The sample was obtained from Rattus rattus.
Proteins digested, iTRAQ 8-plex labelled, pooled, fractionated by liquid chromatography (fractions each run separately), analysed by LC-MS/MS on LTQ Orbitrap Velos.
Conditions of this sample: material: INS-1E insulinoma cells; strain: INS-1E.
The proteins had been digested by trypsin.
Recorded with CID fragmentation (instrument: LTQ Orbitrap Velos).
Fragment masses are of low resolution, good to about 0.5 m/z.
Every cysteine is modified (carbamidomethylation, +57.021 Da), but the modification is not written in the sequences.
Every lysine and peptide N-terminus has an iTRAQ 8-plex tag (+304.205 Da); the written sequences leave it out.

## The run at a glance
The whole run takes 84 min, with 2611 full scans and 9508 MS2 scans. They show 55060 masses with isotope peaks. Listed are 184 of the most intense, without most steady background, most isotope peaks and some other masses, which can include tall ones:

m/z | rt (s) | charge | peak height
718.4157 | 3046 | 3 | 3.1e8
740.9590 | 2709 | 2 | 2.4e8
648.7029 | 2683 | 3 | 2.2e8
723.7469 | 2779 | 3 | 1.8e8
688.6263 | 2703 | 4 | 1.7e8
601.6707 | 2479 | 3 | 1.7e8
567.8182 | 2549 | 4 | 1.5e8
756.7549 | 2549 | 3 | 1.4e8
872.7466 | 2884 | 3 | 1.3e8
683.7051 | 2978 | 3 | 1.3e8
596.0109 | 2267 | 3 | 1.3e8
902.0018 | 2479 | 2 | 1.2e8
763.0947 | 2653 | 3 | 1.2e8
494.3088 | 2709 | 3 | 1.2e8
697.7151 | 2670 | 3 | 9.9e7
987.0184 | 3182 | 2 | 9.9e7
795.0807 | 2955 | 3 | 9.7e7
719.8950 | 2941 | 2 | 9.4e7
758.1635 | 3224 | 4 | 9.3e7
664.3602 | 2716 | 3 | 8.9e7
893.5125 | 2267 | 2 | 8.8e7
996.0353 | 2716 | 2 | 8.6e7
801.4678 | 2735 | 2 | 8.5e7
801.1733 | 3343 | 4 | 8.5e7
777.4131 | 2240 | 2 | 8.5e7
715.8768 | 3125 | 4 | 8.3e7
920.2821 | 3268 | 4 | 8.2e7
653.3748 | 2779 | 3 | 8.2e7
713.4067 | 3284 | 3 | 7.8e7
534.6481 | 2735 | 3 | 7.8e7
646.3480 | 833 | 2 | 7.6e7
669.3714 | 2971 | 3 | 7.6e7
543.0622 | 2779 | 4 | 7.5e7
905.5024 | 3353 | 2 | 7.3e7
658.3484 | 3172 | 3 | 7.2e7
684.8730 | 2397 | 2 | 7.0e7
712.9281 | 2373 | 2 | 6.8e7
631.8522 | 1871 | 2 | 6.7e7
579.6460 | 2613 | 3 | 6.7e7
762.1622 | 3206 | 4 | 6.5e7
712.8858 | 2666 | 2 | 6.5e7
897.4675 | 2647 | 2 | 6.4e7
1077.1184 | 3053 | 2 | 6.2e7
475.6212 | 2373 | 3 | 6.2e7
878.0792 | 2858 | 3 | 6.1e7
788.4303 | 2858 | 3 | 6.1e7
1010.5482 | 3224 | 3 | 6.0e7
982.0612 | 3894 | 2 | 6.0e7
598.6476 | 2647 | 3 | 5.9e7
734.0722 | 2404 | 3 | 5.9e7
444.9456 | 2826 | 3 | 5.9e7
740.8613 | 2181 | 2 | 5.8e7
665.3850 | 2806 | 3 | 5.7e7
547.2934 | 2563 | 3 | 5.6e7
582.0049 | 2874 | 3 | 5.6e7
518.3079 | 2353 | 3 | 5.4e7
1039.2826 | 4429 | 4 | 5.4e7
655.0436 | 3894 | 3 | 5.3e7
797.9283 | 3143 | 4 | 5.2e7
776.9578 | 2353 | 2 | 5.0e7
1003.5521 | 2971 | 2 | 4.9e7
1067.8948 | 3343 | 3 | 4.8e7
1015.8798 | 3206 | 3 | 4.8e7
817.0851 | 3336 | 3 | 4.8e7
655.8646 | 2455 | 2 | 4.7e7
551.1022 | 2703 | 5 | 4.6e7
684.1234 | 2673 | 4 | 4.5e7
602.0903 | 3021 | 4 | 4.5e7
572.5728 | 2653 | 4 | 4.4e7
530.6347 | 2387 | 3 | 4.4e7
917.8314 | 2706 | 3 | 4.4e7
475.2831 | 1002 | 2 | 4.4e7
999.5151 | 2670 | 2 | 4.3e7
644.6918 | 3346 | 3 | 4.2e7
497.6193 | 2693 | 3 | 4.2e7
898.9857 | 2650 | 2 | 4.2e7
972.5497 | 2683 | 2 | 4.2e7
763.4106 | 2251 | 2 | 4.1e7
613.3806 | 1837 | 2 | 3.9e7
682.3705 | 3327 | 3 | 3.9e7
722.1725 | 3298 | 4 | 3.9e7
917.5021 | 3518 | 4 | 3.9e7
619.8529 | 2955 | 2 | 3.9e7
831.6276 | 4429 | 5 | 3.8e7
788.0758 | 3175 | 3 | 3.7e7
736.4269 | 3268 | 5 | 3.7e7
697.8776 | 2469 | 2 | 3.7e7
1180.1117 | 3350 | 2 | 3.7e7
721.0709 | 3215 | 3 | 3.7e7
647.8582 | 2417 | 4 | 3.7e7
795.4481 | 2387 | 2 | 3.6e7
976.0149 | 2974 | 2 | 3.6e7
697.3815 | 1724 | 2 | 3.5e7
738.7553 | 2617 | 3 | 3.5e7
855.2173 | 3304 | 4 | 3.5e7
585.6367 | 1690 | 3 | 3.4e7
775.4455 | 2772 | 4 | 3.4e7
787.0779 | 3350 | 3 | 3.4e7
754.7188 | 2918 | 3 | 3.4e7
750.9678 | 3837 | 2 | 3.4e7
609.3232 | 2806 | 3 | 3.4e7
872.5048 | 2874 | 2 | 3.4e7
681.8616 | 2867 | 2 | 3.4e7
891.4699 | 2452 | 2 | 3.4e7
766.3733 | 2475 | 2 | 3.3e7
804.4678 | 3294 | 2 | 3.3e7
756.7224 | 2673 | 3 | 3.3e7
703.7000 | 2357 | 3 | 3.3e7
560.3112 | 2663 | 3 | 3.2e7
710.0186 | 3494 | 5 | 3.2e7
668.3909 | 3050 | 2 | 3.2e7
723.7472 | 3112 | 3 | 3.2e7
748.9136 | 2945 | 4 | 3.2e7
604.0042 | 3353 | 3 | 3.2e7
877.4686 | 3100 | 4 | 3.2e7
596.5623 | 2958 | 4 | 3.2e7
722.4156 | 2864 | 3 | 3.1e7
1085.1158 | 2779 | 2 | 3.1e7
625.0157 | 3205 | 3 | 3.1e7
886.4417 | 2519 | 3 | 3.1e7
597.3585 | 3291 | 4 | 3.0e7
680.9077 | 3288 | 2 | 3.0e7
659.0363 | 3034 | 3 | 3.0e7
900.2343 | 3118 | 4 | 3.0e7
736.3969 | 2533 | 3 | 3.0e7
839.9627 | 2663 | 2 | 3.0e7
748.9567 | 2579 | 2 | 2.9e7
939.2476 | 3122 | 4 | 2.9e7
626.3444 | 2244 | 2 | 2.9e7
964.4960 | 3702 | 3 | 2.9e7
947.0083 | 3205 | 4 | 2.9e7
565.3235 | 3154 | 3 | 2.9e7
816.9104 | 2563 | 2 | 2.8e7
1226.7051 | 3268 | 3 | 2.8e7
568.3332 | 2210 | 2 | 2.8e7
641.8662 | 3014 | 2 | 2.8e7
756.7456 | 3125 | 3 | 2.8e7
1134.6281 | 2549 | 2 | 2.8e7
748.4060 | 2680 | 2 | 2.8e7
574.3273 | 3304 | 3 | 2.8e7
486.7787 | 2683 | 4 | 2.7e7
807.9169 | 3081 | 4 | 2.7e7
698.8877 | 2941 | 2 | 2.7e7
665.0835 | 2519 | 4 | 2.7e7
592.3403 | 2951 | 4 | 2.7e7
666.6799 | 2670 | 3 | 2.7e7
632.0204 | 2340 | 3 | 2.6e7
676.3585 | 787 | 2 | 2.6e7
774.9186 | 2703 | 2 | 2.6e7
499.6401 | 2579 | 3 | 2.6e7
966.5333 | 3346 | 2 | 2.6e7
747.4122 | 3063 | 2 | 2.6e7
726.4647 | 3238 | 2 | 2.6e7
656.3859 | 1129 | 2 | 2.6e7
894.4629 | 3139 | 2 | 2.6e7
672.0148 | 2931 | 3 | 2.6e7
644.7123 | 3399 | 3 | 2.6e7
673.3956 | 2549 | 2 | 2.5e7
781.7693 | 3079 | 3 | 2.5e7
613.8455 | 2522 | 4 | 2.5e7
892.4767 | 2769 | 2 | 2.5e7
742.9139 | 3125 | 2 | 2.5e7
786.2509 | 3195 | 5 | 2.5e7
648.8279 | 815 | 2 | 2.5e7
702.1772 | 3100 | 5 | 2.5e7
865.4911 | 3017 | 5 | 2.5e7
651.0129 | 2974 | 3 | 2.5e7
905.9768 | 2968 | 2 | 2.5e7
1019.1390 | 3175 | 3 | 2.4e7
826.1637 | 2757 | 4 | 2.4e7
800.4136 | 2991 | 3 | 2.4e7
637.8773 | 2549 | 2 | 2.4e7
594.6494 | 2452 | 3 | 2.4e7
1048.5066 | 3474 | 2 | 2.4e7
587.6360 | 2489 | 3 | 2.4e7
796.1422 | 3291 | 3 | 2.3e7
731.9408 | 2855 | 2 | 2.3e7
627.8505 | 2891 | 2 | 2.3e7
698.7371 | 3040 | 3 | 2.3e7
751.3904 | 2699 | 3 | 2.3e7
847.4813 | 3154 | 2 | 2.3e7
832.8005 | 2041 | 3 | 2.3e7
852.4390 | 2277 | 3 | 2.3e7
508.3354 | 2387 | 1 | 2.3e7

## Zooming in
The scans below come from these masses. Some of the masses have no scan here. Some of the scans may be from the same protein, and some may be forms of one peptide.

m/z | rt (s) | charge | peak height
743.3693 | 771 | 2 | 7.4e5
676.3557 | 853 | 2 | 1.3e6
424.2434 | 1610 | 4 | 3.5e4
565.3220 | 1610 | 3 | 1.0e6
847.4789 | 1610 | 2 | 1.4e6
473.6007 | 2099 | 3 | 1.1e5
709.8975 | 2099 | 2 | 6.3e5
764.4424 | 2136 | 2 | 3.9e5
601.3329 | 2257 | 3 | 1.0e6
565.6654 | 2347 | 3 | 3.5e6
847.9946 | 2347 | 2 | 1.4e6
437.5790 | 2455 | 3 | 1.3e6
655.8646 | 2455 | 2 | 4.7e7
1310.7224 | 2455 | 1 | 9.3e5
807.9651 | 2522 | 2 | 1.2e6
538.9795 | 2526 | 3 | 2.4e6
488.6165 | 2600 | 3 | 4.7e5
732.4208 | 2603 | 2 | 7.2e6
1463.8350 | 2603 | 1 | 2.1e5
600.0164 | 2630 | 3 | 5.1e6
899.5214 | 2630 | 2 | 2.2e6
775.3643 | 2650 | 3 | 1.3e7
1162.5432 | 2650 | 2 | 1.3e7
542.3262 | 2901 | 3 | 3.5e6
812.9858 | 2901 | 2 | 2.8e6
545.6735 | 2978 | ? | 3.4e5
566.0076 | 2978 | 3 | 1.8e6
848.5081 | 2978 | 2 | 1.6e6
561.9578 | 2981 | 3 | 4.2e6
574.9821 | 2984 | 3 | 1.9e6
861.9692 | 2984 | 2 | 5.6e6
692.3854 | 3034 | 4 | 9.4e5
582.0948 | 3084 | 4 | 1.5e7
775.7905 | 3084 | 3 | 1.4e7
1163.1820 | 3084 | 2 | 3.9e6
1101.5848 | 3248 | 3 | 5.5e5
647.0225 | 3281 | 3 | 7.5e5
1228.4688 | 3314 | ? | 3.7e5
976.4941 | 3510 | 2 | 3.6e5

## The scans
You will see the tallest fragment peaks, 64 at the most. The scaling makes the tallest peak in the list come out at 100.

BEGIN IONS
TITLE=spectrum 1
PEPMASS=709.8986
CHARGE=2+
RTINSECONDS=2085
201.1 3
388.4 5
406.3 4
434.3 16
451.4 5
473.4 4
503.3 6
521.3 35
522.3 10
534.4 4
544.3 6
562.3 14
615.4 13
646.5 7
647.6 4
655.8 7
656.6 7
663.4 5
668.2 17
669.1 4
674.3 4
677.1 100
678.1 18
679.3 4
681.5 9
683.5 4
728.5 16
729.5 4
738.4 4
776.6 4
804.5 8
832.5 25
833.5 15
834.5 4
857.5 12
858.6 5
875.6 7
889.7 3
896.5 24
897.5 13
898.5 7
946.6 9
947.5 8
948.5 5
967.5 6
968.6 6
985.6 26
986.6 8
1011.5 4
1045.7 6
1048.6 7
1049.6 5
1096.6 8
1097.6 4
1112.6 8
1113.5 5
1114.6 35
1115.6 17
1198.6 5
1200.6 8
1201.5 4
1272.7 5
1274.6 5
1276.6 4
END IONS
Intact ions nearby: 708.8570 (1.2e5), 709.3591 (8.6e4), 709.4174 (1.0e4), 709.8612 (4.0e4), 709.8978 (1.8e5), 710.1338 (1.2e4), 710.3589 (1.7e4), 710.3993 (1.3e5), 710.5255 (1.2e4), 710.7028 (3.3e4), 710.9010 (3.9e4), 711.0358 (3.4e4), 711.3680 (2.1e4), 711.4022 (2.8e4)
Peak annotations:
473.4: y4+
615.4: y6+
728.5: y7+
857.5: y8+
985.6: y9+
434.3: b1+
562.3: b2+
804.5: b4+
875.6: b5+
946.6: b6+
1045.7: b7+
967.5: y9-H2O+
968.6: y9-NH3+
674.3: b3-NH3+
406.3: a1+
534.4: a2+
663.4: a3+
776.6: a4+
729.5: y7+ 13C
986.6: y9+ 13C
Sequences that fit:
#1 EQEIAAVQAR (confidence 0.99)
From: Ribosome-binding protein 1 (Rrbp1, F1M853, Rattus norvegicus)

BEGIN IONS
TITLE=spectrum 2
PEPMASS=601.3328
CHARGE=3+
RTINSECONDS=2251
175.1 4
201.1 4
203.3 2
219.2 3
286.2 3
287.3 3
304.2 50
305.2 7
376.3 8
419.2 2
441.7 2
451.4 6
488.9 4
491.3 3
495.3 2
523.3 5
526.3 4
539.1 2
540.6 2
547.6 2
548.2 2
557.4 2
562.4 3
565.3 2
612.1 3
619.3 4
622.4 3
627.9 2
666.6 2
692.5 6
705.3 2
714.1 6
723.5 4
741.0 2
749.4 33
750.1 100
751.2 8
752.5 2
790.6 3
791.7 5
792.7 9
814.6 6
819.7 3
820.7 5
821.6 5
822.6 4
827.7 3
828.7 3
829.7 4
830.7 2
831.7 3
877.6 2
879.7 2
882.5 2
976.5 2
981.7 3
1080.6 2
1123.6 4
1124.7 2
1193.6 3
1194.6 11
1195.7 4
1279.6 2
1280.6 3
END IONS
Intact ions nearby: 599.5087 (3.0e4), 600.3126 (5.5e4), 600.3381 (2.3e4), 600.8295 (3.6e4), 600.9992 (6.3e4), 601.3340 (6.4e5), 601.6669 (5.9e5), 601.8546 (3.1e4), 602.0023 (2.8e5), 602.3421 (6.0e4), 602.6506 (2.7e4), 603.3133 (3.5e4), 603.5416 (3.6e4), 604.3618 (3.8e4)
Peak annotations:
175.1: y1+
304.2: y2+
419.2: y3+
619.3: y5+
526.3: y6++
1279.6: y8+
714.1: y9++
376.3: b1+
523.3: b2+
622.4: b3+
692.5: b7++
750.1: b8++
814.6: b9++
286.2: y2-H2O+
Sequences that fit:
#1 AFVEKAEDER (confidence 0.99)
From: Kinetochore associated 1 (Kntc1, A0A8I6G9X6, Rattus norvegicus)

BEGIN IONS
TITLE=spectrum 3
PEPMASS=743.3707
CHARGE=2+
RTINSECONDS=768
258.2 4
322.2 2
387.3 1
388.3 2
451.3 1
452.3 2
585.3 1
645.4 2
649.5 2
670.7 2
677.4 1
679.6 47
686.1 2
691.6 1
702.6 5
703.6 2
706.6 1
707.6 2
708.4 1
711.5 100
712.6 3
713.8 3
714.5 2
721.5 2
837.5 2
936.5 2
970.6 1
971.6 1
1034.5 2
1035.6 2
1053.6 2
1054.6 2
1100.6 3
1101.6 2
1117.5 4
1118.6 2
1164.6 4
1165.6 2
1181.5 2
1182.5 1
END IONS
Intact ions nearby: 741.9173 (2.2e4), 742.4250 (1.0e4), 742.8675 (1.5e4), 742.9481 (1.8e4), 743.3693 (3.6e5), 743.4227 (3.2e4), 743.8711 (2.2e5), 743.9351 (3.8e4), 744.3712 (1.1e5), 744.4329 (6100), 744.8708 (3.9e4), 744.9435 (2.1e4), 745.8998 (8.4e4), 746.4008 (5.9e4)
Peak annotations:
322.2: y2+
451.3: y3+
837.5: b4+
936.5: b5+
1035.6: b6+
1164.6: b7+
1165.6: b7+ 13C
Sequences that fit:
#1 M[Oxidation]QQEVVEM[Oxidation]R (confidence 0.90)
From: TPX2, microtubule-associated protein homolog (Xenopus laevis) (Predicted), isoform CRA_a (Tpx2, A6KHR8, Rattus norvegicus)

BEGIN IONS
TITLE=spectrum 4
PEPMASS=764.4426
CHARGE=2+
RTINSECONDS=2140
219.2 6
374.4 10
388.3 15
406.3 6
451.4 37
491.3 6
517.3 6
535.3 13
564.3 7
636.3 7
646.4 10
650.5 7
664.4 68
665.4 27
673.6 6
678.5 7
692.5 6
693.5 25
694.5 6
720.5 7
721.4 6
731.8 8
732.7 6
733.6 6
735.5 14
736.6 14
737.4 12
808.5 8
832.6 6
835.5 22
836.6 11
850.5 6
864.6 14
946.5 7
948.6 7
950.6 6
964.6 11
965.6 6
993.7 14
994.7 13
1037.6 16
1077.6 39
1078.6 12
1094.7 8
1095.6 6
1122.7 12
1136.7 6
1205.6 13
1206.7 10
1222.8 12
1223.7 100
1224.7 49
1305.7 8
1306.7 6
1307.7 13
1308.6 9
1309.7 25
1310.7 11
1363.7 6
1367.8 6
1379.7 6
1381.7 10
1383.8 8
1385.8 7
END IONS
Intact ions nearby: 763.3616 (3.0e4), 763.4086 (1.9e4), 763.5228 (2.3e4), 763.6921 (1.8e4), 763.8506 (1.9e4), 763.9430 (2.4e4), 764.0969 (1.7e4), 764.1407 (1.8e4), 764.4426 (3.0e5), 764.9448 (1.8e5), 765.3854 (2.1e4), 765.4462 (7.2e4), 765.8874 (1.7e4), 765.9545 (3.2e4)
Peak annotations:
451.4: y1+
693.5: y3+
808.5: y4+
950.6: y6+
1037.6: y7+
1136.7: y8+
491.3: b2+
720.5: b5+
835.5: b6+
948.6: b7+
1077.6: b8+
692.5: a5+
694.5: y3+ 13C
836.6: b6+ 13C
1078.6: b8+ 13C
Sequences that fit:
#1 SVSAADLEK (confidence 0.95)
From: Katanin p60 ATPase-containing subunit A-like 1 (Katnal1, Q5XIK7, Rattus norvegicus)

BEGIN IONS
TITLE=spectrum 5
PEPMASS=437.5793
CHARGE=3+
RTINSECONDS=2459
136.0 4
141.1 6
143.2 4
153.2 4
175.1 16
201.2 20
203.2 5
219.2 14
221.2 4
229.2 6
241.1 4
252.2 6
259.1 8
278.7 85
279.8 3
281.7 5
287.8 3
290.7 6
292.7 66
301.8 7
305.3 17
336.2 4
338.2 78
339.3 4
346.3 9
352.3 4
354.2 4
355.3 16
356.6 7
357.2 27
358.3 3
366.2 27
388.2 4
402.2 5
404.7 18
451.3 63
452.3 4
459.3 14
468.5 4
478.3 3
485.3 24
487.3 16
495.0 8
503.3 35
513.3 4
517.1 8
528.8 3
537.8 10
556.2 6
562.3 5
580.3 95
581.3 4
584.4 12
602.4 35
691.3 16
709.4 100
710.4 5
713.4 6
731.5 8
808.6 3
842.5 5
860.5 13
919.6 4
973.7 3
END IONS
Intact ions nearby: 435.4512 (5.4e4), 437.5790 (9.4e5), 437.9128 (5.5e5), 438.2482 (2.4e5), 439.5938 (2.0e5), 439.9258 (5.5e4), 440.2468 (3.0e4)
Peak annotations:
175.1: y1+
338.2: y2+
451.3: y3+
580.3: y4+
290.7: y4++
709.4: y5+
355.3: y5++
808.6: y6+
404.7: y6++
402.2: b1+
503.3: b2+
602.4: b3+
731.5: b4+
366.2: b4++
860.5: b5+
487.3: b6++
562.3: y4-H2O+
691.3: y5-H2O+
346.3: y5-H2O++
485.3: b2-H2O+
584.4: b3-H2O+
713.4: b4-H2O+
357.2: b4-H2O++
478.3: b6-H2O++
136.0: Y immonium
452.3: y3+ 13C
581.3: y4+ 13C
710.4: y5+ 13C
Sequences that fit:
#1 PTVEELYR (confidence 0.99)
From: Apoptosis inhibitor 5 (Api5, B1WC49, Rattus norvegicus)

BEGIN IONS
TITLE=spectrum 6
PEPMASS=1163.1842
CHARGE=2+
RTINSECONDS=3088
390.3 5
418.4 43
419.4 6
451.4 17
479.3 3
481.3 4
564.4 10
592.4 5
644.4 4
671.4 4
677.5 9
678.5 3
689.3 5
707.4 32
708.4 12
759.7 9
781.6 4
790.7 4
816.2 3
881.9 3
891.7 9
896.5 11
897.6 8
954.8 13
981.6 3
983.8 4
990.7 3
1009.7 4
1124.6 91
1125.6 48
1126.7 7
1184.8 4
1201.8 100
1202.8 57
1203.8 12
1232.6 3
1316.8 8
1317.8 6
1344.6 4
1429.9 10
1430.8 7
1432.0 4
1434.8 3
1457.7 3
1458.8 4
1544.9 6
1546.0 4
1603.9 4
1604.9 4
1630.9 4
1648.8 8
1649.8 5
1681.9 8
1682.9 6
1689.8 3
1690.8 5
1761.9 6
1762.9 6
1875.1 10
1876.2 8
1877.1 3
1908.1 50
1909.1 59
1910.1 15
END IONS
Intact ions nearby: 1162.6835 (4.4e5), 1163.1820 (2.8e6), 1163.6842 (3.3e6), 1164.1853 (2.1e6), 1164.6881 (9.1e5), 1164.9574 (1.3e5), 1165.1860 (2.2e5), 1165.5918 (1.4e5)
Peak annotations:
451.4: y1+
564.4: y2+
677.5: y3+
790.7: y4+
891.7: y5+
990.7: y6+
1201.8: y8+
1316.8: y9+
1429.9: y10+
1544.9: y11+
1681.9: y12+
1908.1: y14+
954.8: y14++
418.4: b1+
644.4: b3+
781.6: b4+
896.5: b5+
1009.7: b6+
1124.6: b7+
1434.8: b10+
1648.8: b12+
1761.9: b13+
1875.1: b14+
1184.8: y8-NH3+
592.4: y8-H2O++
1630.9: b12-H2O+
390.3: a1+
981.6: a6+
419.4: b1+ 13C
678.5: y3+ 13C
897.6: b5+ 13C
1125.6: b7+ 13C
1202.8: y8+ 13C
1430.8: y10+ 13C
1546.0: y11+ 13C
1649.8: b12+ 13C
1682.9: y12+ 13C
1762.9: b13+ 13C
1876.2: b14+ 13C
1909.1: y14+ 13C
Sequences that fit:
#1 IPEHDLDPNVTIILK (confidence 0.99)
From: Ribosome-binding protein 1 (Rrbp1, F1M853, Rattus norvegicus)

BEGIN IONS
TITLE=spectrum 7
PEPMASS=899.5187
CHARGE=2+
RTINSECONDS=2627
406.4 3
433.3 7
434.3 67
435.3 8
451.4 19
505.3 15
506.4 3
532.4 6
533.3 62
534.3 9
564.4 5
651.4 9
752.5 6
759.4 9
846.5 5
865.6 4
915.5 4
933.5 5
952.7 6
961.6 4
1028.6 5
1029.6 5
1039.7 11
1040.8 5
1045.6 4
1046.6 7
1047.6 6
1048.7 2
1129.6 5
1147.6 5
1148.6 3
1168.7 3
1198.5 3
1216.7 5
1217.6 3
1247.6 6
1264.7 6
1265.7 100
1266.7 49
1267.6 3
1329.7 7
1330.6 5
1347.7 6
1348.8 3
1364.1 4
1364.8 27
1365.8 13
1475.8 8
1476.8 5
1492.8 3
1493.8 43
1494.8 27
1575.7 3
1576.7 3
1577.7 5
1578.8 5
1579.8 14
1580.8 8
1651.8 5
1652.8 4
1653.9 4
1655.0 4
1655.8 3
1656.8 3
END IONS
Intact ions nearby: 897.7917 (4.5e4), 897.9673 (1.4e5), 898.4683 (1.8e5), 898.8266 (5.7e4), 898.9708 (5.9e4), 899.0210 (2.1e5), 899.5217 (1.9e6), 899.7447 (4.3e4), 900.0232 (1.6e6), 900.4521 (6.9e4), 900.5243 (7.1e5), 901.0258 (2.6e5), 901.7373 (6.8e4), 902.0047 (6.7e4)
Peak annotations:
451.4: y1+
564.4: y2+
651.4: y3+
752.5: y4+
865.6: y5+
952.7: y6+
1039.7: y7+
1168.7: y8+
1265.7: y9+
1364.8: y10+
434.3: b1+
533.3: b2+
759.4: b4+
846.5: b5+
933.5: b6+
1046.6: b7+
1147.6: b8+
915.5: b6-H2O+
1028.6: b7-H2O+
1129.6: b8-H2O+
1216.7: b9-H2O+
1329.7: b10-H2O+
406.4: a1+
505.3: a2+
435.3: b1+ 13C
534.3: b2+ 13C
1040.8: y7+ 13C
1148.6: b8+ 13C
1217.6: b9-H2O+ 13C
1266.7: y9+ 13C
1330.6: b10-H2O+ 13C
1365.8: y10+ 13C
Sequences that fit:
#1 EVPESSLTSLK (confidence 0.99)
From: Apoptosis-enhancing nuclease (Aen, B2GUW6, Rattus norvegicus)

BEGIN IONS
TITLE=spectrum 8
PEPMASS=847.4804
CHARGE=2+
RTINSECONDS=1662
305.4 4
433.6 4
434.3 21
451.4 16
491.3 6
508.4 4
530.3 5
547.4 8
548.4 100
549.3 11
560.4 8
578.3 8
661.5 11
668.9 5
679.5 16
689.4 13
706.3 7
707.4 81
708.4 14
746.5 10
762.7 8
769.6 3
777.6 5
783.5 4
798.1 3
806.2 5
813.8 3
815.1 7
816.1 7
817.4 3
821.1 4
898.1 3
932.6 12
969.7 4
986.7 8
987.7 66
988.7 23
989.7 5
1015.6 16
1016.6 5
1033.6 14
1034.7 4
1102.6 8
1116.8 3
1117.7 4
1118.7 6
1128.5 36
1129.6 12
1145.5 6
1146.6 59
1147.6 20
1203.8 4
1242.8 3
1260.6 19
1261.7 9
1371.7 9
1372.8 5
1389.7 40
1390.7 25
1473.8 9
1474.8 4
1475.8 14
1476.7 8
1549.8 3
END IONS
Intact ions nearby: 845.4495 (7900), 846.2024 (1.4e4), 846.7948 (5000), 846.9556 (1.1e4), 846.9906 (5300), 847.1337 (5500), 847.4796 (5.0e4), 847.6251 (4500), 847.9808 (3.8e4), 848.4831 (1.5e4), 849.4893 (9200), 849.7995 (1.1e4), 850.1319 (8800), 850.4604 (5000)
Peak annotations:
451.4: y1+
548.4: y2+
661.5: y3+
762.7: y4+
987.7: y6+
1116.8: y7+
1203.8: y8+
1260.6: y9+
434.3: b1+
491.3: b2+
578.3: b3+
707.4: b4+
932.6: b6+
1033.6: b7+
1146.6: b8+
530.3: y2-H2O+
969.7: y6-H2O+
1242.8: y9-H2O+
560.4: b3-H2O+
689.4: b4-H2O+
1015.6: b7-H2O+
1128.5: b8-H2O+
679.5: a4+
1118.7: a8+
549.3: y2+ 13C
708.4: b4+ 13C
988.7: y6+ 13C
1034.7: b7+ 13C
1147.6: b8+ 13C
1261.7: y9+ 13C
Sequences that fit:
#1 EGSEPQTLPK (confidence 0.99)
From: Calpastatin (Cast, P27321, Rattus norvegicus)

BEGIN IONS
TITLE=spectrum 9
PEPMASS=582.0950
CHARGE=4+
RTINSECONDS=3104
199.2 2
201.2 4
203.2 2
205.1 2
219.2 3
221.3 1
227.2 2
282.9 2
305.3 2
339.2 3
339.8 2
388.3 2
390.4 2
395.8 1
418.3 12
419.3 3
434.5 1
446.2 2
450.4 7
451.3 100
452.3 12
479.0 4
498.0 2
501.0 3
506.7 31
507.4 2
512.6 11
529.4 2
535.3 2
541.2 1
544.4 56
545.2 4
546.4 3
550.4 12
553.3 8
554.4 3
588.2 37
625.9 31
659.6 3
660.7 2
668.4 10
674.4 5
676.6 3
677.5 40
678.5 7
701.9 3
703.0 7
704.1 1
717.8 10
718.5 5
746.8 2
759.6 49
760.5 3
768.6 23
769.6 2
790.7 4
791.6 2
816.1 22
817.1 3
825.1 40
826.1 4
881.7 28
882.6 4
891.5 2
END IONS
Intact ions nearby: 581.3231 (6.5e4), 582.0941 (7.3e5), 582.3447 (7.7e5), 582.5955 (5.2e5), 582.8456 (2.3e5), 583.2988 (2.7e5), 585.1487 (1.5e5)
Same neutral mass as scan 6, in a different charge state and at about the same time. The peaks in common include that scan's b1+, y1+, y3+ and y4+.
Peak annotations:
451.3: y1+
282.9: y2++
677.5: y3+
790.7: y4+
553.3: y7++
418.3: b1+
668.4: b9++
717.8: b10++
768.6: b11++
825.1: b12++
881.7: b13++
759.6: b11-H2O++
816.1: b12-H2O++
419.3: b1+ 13C
452.3: y1+ 13C
678.5: y3+ 13C
791.6: y4+ 13C
Sequences that fit:
#1 IPEHDLDPNVTIILK (confidence 0.99)
From: Ribosome-binding protein 1 (Rrbp1, F1M853, Rattus norvegicus)

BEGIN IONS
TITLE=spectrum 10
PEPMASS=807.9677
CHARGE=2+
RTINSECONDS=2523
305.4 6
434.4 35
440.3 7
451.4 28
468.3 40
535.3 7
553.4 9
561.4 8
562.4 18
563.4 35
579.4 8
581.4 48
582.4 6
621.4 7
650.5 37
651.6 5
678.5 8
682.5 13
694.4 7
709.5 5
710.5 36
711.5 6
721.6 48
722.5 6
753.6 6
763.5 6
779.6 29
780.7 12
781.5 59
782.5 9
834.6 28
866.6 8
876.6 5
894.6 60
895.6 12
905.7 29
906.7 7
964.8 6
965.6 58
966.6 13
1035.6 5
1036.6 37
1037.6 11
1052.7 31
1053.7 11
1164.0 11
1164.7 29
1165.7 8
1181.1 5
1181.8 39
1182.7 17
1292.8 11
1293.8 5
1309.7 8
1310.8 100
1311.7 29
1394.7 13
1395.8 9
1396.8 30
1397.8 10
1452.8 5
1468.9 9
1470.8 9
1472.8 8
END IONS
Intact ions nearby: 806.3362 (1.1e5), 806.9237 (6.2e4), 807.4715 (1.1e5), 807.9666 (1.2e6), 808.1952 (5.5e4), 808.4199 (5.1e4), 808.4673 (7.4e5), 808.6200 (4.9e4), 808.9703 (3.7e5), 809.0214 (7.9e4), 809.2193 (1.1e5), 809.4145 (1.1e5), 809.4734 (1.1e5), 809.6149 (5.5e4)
Peak annotations:
451.4: y1+
579.4: y2+
650.5: y3+
721.6: y4+
834.6: y5+
905.7: y6+
1052.7: y7+
1181.8: y8+
434.4: b1+
563.4: b2+
710.5: b3+
781.5: b4+
894.6: b5+
965.6: b6+
1036.6: b7+
1164.7: b8+
561.4: y2-H2O+
562.4: y2-NH3+
763.5: b4-H2O+
876.6: b5-H2O+
535.3: a2+
682.5: a3+
753.6: a4+
866.6: a5+
651.6: y3+ 13C
711.5: b3+ 13C
722.5: y4+ 13C
782.5: b4+ 13C
895.6: b5+ 13C
906.7: y6+ 13C
966.6: b6+ 13C
1037.6: b7+ 13C
1053.7: y7+ 13C
1165.7: b8+ 13C
1182.7: y8+ 13C
Sequences that fit:
#1 EEFALAAQK (confidence 0.99)
From: Electrogenic aspartate/glutamate antiporter SLC25A13, mitochondrial (Slc25a13, F1LZW6, Rattus norvegicus)

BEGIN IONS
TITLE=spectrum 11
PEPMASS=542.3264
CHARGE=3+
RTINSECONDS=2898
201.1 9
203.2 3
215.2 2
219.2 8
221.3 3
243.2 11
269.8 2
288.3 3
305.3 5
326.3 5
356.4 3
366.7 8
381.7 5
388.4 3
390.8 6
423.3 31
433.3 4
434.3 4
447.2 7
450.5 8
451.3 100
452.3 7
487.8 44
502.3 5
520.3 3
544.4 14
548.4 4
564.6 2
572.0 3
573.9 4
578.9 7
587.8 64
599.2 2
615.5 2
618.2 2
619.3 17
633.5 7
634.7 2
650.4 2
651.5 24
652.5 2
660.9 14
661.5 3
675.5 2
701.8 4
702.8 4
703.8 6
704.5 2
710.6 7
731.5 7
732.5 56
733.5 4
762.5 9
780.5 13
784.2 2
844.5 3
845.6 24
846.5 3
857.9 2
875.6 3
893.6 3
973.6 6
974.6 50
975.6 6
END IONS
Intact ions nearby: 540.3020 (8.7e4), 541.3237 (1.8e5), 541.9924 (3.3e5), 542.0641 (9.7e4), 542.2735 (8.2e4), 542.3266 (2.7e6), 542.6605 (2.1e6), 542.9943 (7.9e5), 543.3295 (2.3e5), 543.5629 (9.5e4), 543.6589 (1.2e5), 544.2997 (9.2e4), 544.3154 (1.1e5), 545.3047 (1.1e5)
Peak annotations:
451.3: y1+
651.5: y3+
326.3: y3++
780.5: y4+
390.8: y4++
893.6: y5+
548.4: b2+
619.3: b3+
732.5: b4+
845.6: b5+
423.3: b5++
974.6: b6+
487.8: b6++
544.4: b7++
587.8: b8++
433.3: y1-H2O+
633.5: y3-H2O+
762.5: y4-H2O+
875.6: y5-H2O+
452.3: y1+ 13C
634.7: y3-H2O+ 13C
652.5: y3+ 13C
733.5: b4+ 13C
846.5: b5+ 13C
975.6: b6+ 13C
Sequences that fit:
#1 ENALLELSK (confidence 0.99)
From: CCR4-NOT transcription complex subunit 9 (Cnot9, Q5PQL2, Rattus norvegicus)

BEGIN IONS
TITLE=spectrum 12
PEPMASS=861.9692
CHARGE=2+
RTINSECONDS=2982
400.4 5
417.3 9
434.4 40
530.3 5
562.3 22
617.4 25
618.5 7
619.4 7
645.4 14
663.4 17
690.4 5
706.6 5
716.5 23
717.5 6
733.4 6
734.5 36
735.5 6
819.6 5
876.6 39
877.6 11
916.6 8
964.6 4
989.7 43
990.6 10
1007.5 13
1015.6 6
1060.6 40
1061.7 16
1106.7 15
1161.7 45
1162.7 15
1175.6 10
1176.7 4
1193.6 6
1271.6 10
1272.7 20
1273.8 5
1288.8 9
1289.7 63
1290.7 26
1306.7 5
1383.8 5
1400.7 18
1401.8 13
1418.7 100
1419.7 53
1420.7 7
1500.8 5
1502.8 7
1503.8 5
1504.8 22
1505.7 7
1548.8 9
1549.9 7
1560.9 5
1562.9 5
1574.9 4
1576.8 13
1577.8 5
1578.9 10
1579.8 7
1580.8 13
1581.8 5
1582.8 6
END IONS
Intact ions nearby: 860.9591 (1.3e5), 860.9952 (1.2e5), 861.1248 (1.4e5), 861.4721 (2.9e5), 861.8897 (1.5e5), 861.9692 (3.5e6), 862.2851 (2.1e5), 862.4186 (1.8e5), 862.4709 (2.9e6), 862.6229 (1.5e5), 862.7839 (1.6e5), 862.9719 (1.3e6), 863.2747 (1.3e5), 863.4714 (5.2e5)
Peak annotations:
417.3: y3+
530.3: y4+
617.4: y5+
876.6: y7+
989.7: y8+
1060.6: y9+
1161.7: y10+
1289.7: y11+
434.4: b1+
562.3: b2+
663.4: b3+
734.5: b4+
1007.5: b6+
1106.7: b7+
1193.6: b8+
1306.7: b9+
1548.8: b11+
400.4: y3-NH3+
1272.7: y11-NH3+
645.4: b3-H2O+
1175.6: b8-H2O+
1288.8: b9-H2O+
706.6: a4+
819.6: a5+
716.5: y6+ or b4-H2O+
618.5: y5+ 13C
735.5: b4+ 13C
877.6: y7+ 13C
990.6: y8+ 13C
1061.7: y9+ 13C
1162.7: y10+ 13C
1273.8: y11-NH3+ 13C
1290.7: y11+ 13C
1549.9: b11+ 13C
Sequences that fit:
#1 EQTALCVSILER (confidence 0.99)
From: 26S proteasome non-ATPase regulatory subunit 5 (Psmd5, G3V8G2, Rattus norvegicus)

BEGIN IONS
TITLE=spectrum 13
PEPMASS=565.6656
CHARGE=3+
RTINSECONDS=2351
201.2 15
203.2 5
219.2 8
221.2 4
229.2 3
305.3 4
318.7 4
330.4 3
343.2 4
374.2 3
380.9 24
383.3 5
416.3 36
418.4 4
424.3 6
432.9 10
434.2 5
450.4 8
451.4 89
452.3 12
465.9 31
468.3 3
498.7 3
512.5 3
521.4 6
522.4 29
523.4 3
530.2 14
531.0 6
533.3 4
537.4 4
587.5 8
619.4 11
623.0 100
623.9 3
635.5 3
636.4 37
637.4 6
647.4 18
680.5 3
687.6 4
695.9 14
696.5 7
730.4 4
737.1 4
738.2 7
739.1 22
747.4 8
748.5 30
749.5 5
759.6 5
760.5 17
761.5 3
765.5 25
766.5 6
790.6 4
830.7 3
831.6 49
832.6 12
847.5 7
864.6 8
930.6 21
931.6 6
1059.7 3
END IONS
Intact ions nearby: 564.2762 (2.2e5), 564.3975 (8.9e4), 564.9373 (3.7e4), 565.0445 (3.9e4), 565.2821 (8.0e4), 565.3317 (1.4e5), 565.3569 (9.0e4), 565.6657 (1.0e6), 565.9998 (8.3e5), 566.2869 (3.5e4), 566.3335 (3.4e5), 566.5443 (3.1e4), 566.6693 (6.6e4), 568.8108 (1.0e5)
Peak annotations:
451.4: y1+
522.4: y2+
636.4: y3+
318.7: y3++
765.5: y4+
383.3: y4++
864.6: y5+
432.9: y5++
468.3: y6++
434.2: b1+
533.3: b2+
647.4: b3+
760.5: b4+
380.9: b4++
831.6: b5+
416.3: b5++
930.6: b6+
465.9: b6++
1059.7: b7+
530.2: b7++
587.5: b8++
623.0: b9++
747.4: y4-H2O+
748.5: y4-NH3+
847.5: y5-NH3+
521.4: b7-H2O++
619.4: a3+ or y3-NH3+
452.3: y1+ 13C
523.4: y2+ 13C
637.4: y3+ 13C
749.5: y4-NH3+ 13C
761.5: b4+ 13C
766.5: y4+ 13C
832.6: b5+ 13C
931.6: b6+ 13C
Sequences that fit:
#1 EVNLAVENAK (confidence 0.99)
From: 4-trimethylaminobutyraldehyde dehydrogenase (Aldh9a1, Q9JLJ3, Rattus norvegicus)

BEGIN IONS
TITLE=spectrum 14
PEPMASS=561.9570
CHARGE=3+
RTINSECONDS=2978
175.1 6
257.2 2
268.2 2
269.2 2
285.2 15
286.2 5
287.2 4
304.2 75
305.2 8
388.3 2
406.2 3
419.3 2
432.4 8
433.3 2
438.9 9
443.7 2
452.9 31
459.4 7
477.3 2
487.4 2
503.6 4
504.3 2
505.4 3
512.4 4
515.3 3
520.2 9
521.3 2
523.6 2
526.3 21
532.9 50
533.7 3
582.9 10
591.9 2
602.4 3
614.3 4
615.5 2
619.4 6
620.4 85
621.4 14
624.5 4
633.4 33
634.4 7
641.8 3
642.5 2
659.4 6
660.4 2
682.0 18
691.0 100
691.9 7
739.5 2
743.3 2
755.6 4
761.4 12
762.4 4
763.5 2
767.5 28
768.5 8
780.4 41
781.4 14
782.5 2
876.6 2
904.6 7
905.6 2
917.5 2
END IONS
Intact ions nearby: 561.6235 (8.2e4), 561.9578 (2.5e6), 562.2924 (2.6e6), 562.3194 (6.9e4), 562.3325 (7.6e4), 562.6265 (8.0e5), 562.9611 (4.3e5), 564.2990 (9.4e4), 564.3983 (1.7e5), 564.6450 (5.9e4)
Peak annotations:
175.1: y1+
304.2: y2+
419.3: y3+
520.2: y4+
780.4: y6+
917.5: y7+
459.4: y7++
532.9: y8++
406.2: b1+
505.4: b2+
620.4: b3+
767.5: b4+
904.6: b5+
452.9: b5++
526.3: b6++
582.9: b7++
691.0: b9++
755.6: b10++
602.4: b3-H2O+
682.0: b9-H2O++
477.3: a2+
739.5: a4+
633.4: y5+ or b8++
521.3: y4+ 13C
621.4: b3+ 13C
768.5: b4+ 13C
781.4: y6+ 13C
905.6: b5+ 13C
Sequences that fit:
#1 TVDFHFLTDER (confidence 0.99)
From: TPX2, microtubule-associated protein homolog (Xenopus laevis) (Predicted), isoform CRA_a (Tpx2, A6KHR8, Rattus norvegicus)

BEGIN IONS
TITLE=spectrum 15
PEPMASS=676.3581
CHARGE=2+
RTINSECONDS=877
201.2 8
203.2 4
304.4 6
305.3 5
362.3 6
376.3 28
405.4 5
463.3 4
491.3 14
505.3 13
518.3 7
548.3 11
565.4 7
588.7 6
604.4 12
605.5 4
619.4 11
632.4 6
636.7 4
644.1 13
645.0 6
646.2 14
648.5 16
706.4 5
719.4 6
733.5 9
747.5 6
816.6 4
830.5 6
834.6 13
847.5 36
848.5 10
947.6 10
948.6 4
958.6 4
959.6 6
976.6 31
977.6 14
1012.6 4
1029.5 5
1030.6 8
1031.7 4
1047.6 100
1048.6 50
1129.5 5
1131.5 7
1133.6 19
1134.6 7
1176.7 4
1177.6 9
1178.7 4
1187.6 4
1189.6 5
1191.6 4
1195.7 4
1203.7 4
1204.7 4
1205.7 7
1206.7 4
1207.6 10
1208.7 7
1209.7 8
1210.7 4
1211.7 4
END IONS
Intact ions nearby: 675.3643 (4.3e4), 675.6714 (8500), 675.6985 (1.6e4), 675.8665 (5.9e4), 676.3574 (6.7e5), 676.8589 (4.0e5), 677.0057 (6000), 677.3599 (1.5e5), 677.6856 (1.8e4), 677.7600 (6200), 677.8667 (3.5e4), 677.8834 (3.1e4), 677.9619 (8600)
Peak annotations:
405.4: y3+
518.3: y4+
646.2: y5+
733.5: y6+
847.5: y7+
976.6: y8+
376.3: b1+
505.3: b2+
619.4: b3+
706.4: b4+
834.6: b5+
947.6: b6+
1177.6: b8+
830.5: y7-NH3+
958.6: y8-H2O+
959.6: y8-NH3+
816.6: b5-H2O+
1030.6: b7-H2O+
848.5: y7+ 13C
948.6: b6+ 13C
977.6: y8+ 13C
1178.7: b8+ 13C
Sequences that fit:
#1 AENSQLTER (confidence 0.99)
From: Ribosome-binding protein 1 (Rrbp1, F1M853, Rattus norvegicus)

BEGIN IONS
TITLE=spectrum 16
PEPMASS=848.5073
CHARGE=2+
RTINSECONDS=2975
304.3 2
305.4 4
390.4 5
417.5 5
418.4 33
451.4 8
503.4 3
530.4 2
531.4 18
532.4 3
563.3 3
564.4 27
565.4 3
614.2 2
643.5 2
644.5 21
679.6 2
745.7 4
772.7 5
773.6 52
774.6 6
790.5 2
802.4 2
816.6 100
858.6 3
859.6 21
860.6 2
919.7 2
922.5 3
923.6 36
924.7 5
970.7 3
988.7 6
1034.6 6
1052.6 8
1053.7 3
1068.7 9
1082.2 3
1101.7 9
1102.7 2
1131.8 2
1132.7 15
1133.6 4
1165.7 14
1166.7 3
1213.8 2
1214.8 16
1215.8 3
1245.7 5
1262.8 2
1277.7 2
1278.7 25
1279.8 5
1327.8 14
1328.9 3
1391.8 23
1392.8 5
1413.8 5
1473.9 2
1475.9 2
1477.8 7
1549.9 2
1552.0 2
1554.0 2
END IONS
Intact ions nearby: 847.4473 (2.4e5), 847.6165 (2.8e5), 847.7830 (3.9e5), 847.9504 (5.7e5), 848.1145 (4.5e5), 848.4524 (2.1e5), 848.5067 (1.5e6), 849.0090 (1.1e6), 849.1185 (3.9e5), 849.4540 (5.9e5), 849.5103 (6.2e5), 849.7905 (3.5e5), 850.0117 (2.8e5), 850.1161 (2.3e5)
Peak annotations:
451.4: y1+
564.4: y2+
679.6: y3+
923.6: y5+
1052.6: y6+
1165.7: y7+
1278.7: y8+
418.4: b1+
531.4: b2+
644.5: b3+
773.6: b4+
1132.7: b7+
1245.7: b8+
1034.6: y6-H2O+
390.4: a1+
503.4: a2+
532.4: b2+ 13C
565.4: y2+ 13C
774.6: b4+ 13C
924.7: y5+ 13C
1053.7: y6+ 13C
1133.6: b7+ 13C
1166.7: y7+ 13C
1279.8: y8+ 13C
Sequences that fit:
#1 IILEPM[Oxidation]DLK (confidence 0.99)
From: Protein polybromo-1 (rCG_42310, A6KG07, Rattus norvegicus)

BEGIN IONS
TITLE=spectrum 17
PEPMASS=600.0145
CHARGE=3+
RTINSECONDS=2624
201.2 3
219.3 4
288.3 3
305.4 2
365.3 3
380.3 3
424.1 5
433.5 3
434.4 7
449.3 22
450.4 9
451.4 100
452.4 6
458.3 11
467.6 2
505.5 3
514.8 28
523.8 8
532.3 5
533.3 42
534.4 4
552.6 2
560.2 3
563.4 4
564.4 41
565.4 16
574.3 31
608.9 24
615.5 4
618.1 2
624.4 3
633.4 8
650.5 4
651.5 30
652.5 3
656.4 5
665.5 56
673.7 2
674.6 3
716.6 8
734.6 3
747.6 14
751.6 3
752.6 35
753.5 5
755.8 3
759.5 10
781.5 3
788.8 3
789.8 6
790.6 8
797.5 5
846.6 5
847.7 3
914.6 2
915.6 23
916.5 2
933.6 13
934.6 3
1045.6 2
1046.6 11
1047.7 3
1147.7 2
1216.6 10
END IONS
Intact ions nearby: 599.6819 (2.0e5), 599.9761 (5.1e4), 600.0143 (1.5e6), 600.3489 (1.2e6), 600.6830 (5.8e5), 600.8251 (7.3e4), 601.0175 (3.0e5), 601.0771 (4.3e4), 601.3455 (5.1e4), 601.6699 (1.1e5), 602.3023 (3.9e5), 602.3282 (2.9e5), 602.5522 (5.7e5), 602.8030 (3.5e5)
Same neutral mass as scan 7, at another charge and at about the same time. Shared peaks include scan 7's b5+, b6+, b7+, b8+, y1+, y2+, y3+ and y4+.
Peak annotations:
451.4: y1+
564.4: y2+
651.5: y3+
752.6: y4+
633.4: y9++
533.3: b2+
759.5: b4+
846.6: b5+
933.6: b6+
1046.6: b7+
1147.7: b8+
574.3: b8++
618.1: b9++
624.4: y9-H2O++
915.6: b6-H2O+
458.3: b6-H2O++
514.8: b7-H2O++
1216.6: b9-H2O+
608.9: b9-H2O++
665.5: b10-H2O++
505.5: a2+
452.4: y1+ 13C
534.4: b2+ 13C
565.4: y2+ 13C
652.5: y3+ 13C
753.5: y4+ 13C
847.7: b5+ 13C
916.5: b6-H2O+ 13C
934.6: b6+ 13C
1047.7: b7+ 13C
Sequences that fit:
#1 EVPESSLTSLK (confidence 0.99)
From: Apoptosis-enhancing nuclease (Aen, B2GUW6, Rattus norvegicus)

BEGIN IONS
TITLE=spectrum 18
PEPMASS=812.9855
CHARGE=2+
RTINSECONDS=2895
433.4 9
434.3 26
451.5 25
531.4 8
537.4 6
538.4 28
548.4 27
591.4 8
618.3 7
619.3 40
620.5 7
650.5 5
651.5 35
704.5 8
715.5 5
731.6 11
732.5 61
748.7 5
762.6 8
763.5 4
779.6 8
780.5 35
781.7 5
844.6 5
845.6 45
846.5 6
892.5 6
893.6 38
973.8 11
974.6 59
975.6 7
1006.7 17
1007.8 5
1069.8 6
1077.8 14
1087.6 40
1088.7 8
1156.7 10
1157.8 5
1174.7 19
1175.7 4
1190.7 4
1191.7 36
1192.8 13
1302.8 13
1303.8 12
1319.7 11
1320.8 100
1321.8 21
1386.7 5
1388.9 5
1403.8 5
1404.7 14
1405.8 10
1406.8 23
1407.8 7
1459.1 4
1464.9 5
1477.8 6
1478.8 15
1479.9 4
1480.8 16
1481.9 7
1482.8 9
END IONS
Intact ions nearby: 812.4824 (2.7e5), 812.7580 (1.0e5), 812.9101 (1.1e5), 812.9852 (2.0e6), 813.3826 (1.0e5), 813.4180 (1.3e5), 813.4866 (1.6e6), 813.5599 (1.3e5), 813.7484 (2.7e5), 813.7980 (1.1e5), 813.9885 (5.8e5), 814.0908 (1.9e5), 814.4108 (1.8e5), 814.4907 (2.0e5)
Same neutral mass as scan 11, at another charge and at about the same time. Recurring here: scan 11's b3+, b4+, b5+, b6+, y1+, y3+, y4+ and y5+.
Peak annotations:
451.5: y1+
538.4: y2+
651.5: y3+
780.5: y4+
893.6: y5+
1006.7: y6+
1077.8: y7+
1191.7: y8+
434.3: b1+
548.4: b2+
619.3: b3+
732.5: b4+
845.6: b5+
974.6: b6+
1087.6: b7+
1174.7: b8+
433.4: y1-H2O+
762.6: y4-H2O+
531.4: b2-NH3+
715.5: b4-NH3+
1069.8: b7-H2O+
1156.7: b8-H2O+
591.4: a3+
704.5: a4+
620.5: b3+ 13C
781.7: y4+ 13C
846.5: b5+ 13C
975.6: b6+ 13C
1007.8: y6+ 13C
1088.7: b7+ 13C
1175.7: b8+ 13C
1192.8: y8+ 13C
Sequences that fit:
#1 ENALLELSK (confidence 0.99)
From: CCR4-NOT transcription complex subunit 9 (Cnot9, Q5PQL2, Rattus norvegicus)

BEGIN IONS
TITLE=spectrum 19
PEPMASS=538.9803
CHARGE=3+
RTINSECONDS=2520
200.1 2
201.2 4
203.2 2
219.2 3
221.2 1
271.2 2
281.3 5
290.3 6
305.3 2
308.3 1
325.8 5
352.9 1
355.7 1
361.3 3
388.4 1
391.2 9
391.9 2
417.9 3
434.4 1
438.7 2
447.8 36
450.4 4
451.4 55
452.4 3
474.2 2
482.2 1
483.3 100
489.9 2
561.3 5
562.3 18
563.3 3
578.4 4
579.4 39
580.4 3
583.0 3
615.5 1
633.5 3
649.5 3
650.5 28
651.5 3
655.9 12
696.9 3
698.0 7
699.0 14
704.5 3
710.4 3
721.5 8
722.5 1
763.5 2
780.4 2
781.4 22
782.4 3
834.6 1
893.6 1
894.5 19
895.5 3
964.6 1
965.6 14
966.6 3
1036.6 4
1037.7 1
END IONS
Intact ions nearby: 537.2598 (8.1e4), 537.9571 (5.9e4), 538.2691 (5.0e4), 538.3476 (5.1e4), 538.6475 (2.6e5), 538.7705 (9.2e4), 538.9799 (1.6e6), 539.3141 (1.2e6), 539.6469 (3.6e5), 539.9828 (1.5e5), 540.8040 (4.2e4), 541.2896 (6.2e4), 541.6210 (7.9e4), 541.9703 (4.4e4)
The same neutral mass as scan 10, in a different charge state and at about the same time. Recurring here: scan 10's b5+, b6+, b7+, y1+, y2+, y3+, y4+ and y5+.
Peak annotations:
451.4: y1+
579.4: y2+
290.3: y2++
650.5: y3+
325.8: y3++
721.5: y4+
361.3: y4++
834.6: y5+
417.9: y5++
710.4: b3+
781.4: b4+
391.2: b4++
894.5: b5+
447.8: b5++
965.6: b6+
483.3: b6++
1036.6: b7+
561.3: y2-H2O+
562.3: y2-NH3+
633.5: y3-NH3+
704.5: y4-NH3+
763.5: b4-H2O+
452.4: y1+ 13C
580.4: y2+ 13C
651.5: y3+ 13C
722.5: y4+ 13C
782.4: b4+ 13C
895.5: b5+ 13C
966.6: b6+ 13C
1037.7: b7+ 13C
Sequences that fit:
#1 EEFALAAQK (confidence 0.99)
From: Electrogenic aspartate/glutamate antiporter SLC25A13, mitochondrial (Slc25a13, F1LZW6, Rattus norvegicus)

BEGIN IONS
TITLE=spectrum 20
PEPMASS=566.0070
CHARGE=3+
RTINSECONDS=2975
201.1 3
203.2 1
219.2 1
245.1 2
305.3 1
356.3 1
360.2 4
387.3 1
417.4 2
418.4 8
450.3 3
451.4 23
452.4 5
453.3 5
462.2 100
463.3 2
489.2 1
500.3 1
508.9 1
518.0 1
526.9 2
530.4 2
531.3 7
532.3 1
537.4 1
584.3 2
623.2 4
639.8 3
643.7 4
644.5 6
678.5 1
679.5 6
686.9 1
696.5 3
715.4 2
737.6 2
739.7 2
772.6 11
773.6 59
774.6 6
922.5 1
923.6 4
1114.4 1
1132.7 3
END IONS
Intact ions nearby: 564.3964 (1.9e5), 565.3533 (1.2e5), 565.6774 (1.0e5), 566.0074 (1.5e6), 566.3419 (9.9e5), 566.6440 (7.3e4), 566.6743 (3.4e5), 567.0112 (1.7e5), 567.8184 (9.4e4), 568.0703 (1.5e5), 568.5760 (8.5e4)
The same neutral mass as scan 16, in a different charge state and at about the same time. The peaks in common include scan 16's b1+, b2+, b3+, b4+, b7+, y1+, y3+ and y5+.
Peak annotations:
451.4: y1+
679.5: y3+
923.6: y5+
462.2: y5++
526.9: y6++
639.8: y8++
418.4: b1+
531.3: b2+
644.5: b3+
773.6: b4+
1132.7: b7+
453.3: y5-H2O++
452.4: y1+ 13C
532.3: b2+ 13C
774.6: b4+ 13C
Sequences that fit:
#1 IILEPM[Oxidation]DLK (confidence 0.99)
From: Protein polybromo-1 (rCG_42310, A6KG07, Rattus norvegicus)

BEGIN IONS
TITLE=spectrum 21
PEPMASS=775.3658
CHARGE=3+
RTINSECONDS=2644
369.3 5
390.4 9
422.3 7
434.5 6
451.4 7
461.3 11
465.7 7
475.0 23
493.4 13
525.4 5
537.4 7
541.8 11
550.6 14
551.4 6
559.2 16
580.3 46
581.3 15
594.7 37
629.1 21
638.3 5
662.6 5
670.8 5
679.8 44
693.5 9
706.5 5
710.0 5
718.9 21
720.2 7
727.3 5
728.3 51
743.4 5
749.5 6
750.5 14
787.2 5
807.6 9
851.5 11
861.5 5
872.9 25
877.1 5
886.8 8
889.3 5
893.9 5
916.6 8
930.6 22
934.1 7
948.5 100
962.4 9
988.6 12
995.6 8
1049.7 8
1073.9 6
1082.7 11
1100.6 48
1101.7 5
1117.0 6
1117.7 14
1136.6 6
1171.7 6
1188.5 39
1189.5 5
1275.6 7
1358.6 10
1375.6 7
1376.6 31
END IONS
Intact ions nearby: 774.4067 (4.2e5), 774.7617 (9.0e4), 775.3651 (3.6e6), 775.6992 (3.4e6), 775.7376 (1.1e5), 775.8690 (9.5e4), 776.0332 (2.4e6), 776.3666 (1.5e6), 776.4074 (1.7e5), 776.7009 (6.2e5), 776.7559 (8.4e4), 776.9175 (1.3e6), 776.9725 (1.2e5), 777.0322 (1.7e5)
Peak annotations:
422.3: y3+
493.4: y4+
580.3: y5+
693.5: y6+
851.5: y8+
948.5: y9+
475.0: y9++
1049.7: y10+
525.4: y10++
1136.6: y11+
434.5: b1+
728.3: b3+
988.6: b5+
1117.7: b6+
1188.5: b7+
1275.6: b8+
1376.6: b9+
916.6: b14++
995.6: b16++
930.6: y9-H2O+
1358.6: b9-H2O+
679.8: b9-H2O++
750.5: y7+ or y14++
807.6: b12-H2O++ or b4-H2O+
872.9: b13++ or y16++
1189.5: b7+ 13C
Sequences that fit:
#1 EM[Oxidation]FPYEASTPTGISASCR (confidence 0.99)
From: Lamina-associated polypeptide 2, isoform beta (Tmpo, Q62733, Rattus norvegicus)

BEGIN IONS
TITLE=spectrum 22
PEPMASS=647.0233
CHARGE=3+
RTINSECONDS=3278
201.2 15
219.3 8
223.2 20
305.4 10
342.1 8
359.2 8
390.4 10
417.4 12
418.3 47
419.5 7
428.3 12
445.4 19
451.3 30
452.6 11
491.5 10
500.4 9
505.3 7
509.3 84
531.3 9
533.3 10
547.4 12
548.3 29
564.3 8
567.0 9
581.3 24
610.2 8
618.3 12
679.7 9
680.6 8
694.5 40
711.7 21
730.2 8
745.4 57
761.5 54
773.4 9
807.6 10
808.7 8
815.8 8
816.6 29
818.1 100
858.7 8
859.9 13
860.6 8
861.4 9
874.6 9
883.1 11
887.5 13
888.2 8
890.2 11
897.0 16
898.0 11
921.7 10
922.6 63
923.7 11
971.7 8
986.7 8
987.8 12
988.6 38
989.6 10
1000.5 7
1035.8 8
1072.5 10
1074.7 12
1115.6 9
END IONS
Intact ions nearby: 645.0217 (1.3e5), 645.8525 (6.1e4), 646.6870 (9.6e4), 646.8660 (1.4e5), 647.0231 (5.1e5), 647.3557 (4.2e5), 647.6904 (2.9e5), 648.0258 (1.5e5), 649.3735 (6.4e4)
Peak annotations:
445.4: y3+
223.2: y3++
417.4: y7++
509.3: y9++
567.0: y10++
761.5: y13++
418.3: b1+
581.3: b2+
694.5: b3+
807.6: b4+
922.6: b5+
1035.8: b6+
883.1: b13++
428.3: y3-NH3+
887.5: y8-NH3+
1000.5: y9-NH3+
500.4: y9-H2O++
390.4: a1+
419.5: b1+ 13C
923.7: b5+ 13C
Sequences that fit:
#1 LYLIDLAGSEDNRR (confidence 0.99)
From: Kinesin-like protein KIF22 (Kif22, Q5I0E8, Rattus norvegicus)

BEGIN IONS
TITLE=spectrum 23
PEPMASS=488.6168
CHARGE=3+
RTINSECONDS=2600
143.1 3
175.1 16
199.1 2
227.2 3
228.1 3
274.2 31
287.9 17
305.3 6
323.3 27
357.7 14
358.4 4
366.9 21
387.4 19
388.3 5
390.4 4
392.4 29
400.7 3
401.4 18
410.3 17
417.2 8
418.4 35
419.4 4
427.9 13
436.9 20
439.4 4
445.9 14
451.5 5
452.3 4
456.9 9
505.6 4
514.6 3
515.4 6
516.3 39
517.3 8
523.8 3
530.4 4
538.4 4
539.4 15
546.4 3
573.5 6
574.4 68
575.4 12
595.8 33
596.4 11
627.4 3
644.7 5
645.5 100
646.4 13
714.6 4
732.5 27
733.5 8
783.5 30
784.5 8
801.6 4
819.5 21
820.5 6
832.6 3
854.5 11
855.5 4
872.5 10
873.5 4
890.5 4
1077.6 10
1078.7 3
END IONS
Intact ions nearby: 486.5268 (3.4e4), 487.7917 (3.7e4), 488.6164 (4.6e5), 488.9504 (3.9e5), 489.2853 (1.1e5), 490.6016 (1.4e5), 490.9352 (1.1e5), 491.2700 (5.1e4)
Peak annotations:
175.1: y1+
274.2: y2+
387.4: y3+
516.3: y4+
323.3: y5++
890.5: y8+
445.9: y8++
523.8: y10++
418.4: b1+
574.4: b3+
287.9: b3++
1077.6: b8+
539.4: b8++
595.8: b9++
872.5: y8-H2O+
436.9: y8-H2O++
530.4: b8-H2O++
390.4: a1+
546.4: a3+
366.9: y6++ or b5++
401.4: b6-H2O++ or y7-H2O++
410.3: y7++ or b6++
732.5: y6+ or b5+
819.5: y7+ or b6+
388.3: y3+ 13C
419.4: b1+ 13C
517.3: y4+ 13C
575.4: b3+ 13C
1078.7: b8+ 13C
Sequences that fit:
#1 IGVASSEELVR (confidence 0.99)
From: Synaptosomal-associated protein 29 (Snap29, Q9Z2P6, Rattus norvegicus)

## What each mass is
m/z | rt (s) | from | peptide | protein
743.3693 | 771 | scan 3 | M[Oxidation]QQEVVEM[Oxidation]R | Tpx2
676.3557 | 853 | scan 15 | AENSQLTER | Rrbp1
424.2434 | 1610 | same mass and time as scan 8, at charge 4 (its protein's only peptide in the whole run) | EGSEPQTLPK | Cast (rests on one peptide)
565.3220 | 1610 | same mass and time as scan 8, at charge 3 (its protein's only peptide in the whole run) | EGSEPQTLPK | Cast (rests on one peptide)
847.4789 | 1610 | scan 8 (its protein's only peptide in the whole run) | EGSEPQTLPK | Cast (rests on one peptide)
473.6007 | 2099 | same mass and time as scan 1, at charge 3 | EQEIAAVQAR | Rrbp1
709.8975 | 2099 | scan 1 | EQEIAAVQAR | Rrbp1
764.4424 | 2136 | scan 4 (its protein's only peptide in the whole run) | SVSAADLEK | Katnal1 (rests on one peptide)
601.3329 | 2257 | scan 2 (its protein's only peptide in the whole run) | AFVEKAEDER | Kntc1 (rests on one peptide)
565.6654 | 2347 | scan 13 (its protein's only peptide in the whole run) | EVNLAVENAK | Aldh9a1 (rests on one peptide)
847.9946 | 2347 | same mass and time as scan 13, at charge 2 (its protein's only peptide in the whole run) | EVNLAVENAK | Aldh9a1 (rests on one peptide)
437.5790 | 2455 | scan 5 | PTVEELYR | Api5
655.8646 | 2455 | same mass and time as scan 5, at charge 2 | PTVEELYR | Api5
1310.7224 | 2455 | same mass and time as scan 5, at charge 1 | PTVEELYR | Api5
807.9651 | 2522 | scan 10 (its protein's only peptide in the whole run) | EEFALAAQK | Slc25a13 (rests on one peptide)
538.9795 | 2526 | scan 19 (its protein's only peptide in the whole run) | EEFALAAQK | Slc25a13 (rests on one peptide)
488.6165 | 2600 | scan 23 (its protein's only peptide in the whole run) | IGVASSEELVR | Snap29 (rests on one peptide)
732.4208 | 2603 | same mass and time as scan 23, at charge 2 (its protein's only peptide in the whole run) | IGVASSEELVR | Snap29 (rests on one peptide)
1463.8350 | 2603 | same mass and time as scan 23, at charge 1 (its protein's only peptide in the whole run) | IGVASSEELVR | Snap29 (rests on one peptide)
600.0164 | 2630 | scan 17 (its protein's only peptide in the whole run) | EVPESSLTSLK | Aen (rests on one peptide)
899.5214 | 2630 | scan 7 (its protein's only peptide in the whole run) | EVPESSLTSLK | Aen (rests on one peptide)
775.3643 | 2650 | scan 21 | EM[Oxidation]FPYEASTPTGISASCR | Tmpo
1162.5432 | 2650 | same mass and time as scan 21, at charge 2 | EM[Oxidation]FPYEASTPTGISASCR | Tmpo
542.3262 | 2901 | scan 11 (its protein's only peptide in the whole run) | ENALLELSK | Cnot9 (rests on one peptide)
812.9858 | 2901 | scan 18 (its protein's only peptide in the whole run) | ENALLELSK | Cnot9 (rests on one peptide)
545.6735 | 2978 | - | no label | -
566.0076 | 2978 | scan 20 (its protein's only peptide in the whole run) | IILEPM[Oxidation]DLK | Protein polybromo-1 (A6KG07) (rests on one peptide)
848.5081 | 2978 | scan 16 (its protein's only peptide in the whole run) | IILEPM[Oxidation]DLK | Protein polybromo-1 (A6KG07) (rests on one peptide)
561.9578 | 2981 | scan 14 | TVDFHFLTDER | Tpx2
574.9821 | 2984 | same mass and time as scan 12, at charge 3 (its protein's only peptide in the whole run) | EQTALCVSILER | Psmd5 (rests on one peptide)
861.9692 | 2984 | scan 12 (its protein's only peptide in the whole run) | EQTALCVSILER | Psmd5 (rests on one peptide)
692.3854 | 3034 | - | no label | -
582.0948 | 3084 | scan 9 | IPEHDLDPNVTIILK | Rrbp1
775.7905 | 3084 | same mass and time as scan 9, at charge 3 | IPEHDLDPNVTIILK | Rrbp1
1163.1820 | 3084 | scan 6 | IPEHDLDPNVTIILK | Rrbp1
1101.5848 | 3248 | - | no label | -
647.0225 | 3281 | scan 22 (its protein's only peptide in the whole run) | LYLIDLAGSEDNRR | Kif22 (rests on one peptide)
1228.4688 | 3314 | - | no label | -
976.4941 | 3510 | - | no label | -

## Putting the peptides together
- Scans 1, 6, 9 and 15: 3 peptides of Ribosome-binding protein 1 (Rrbp1, F1M853, Rattus norvegicus). These scans cover residues 83-97, 802-811 and 998-1006 of its 1453 residues.
- Scans 3 and 14: 2 peptides of TPX2, microtubule-associated protein homolog (Xenopus laevis) (Predicted), isoform CRA_a (Tpx2, A6KHR8, Rattus norvegicus). These scans cover residues 221-229 and 257-267 of its 744 residues.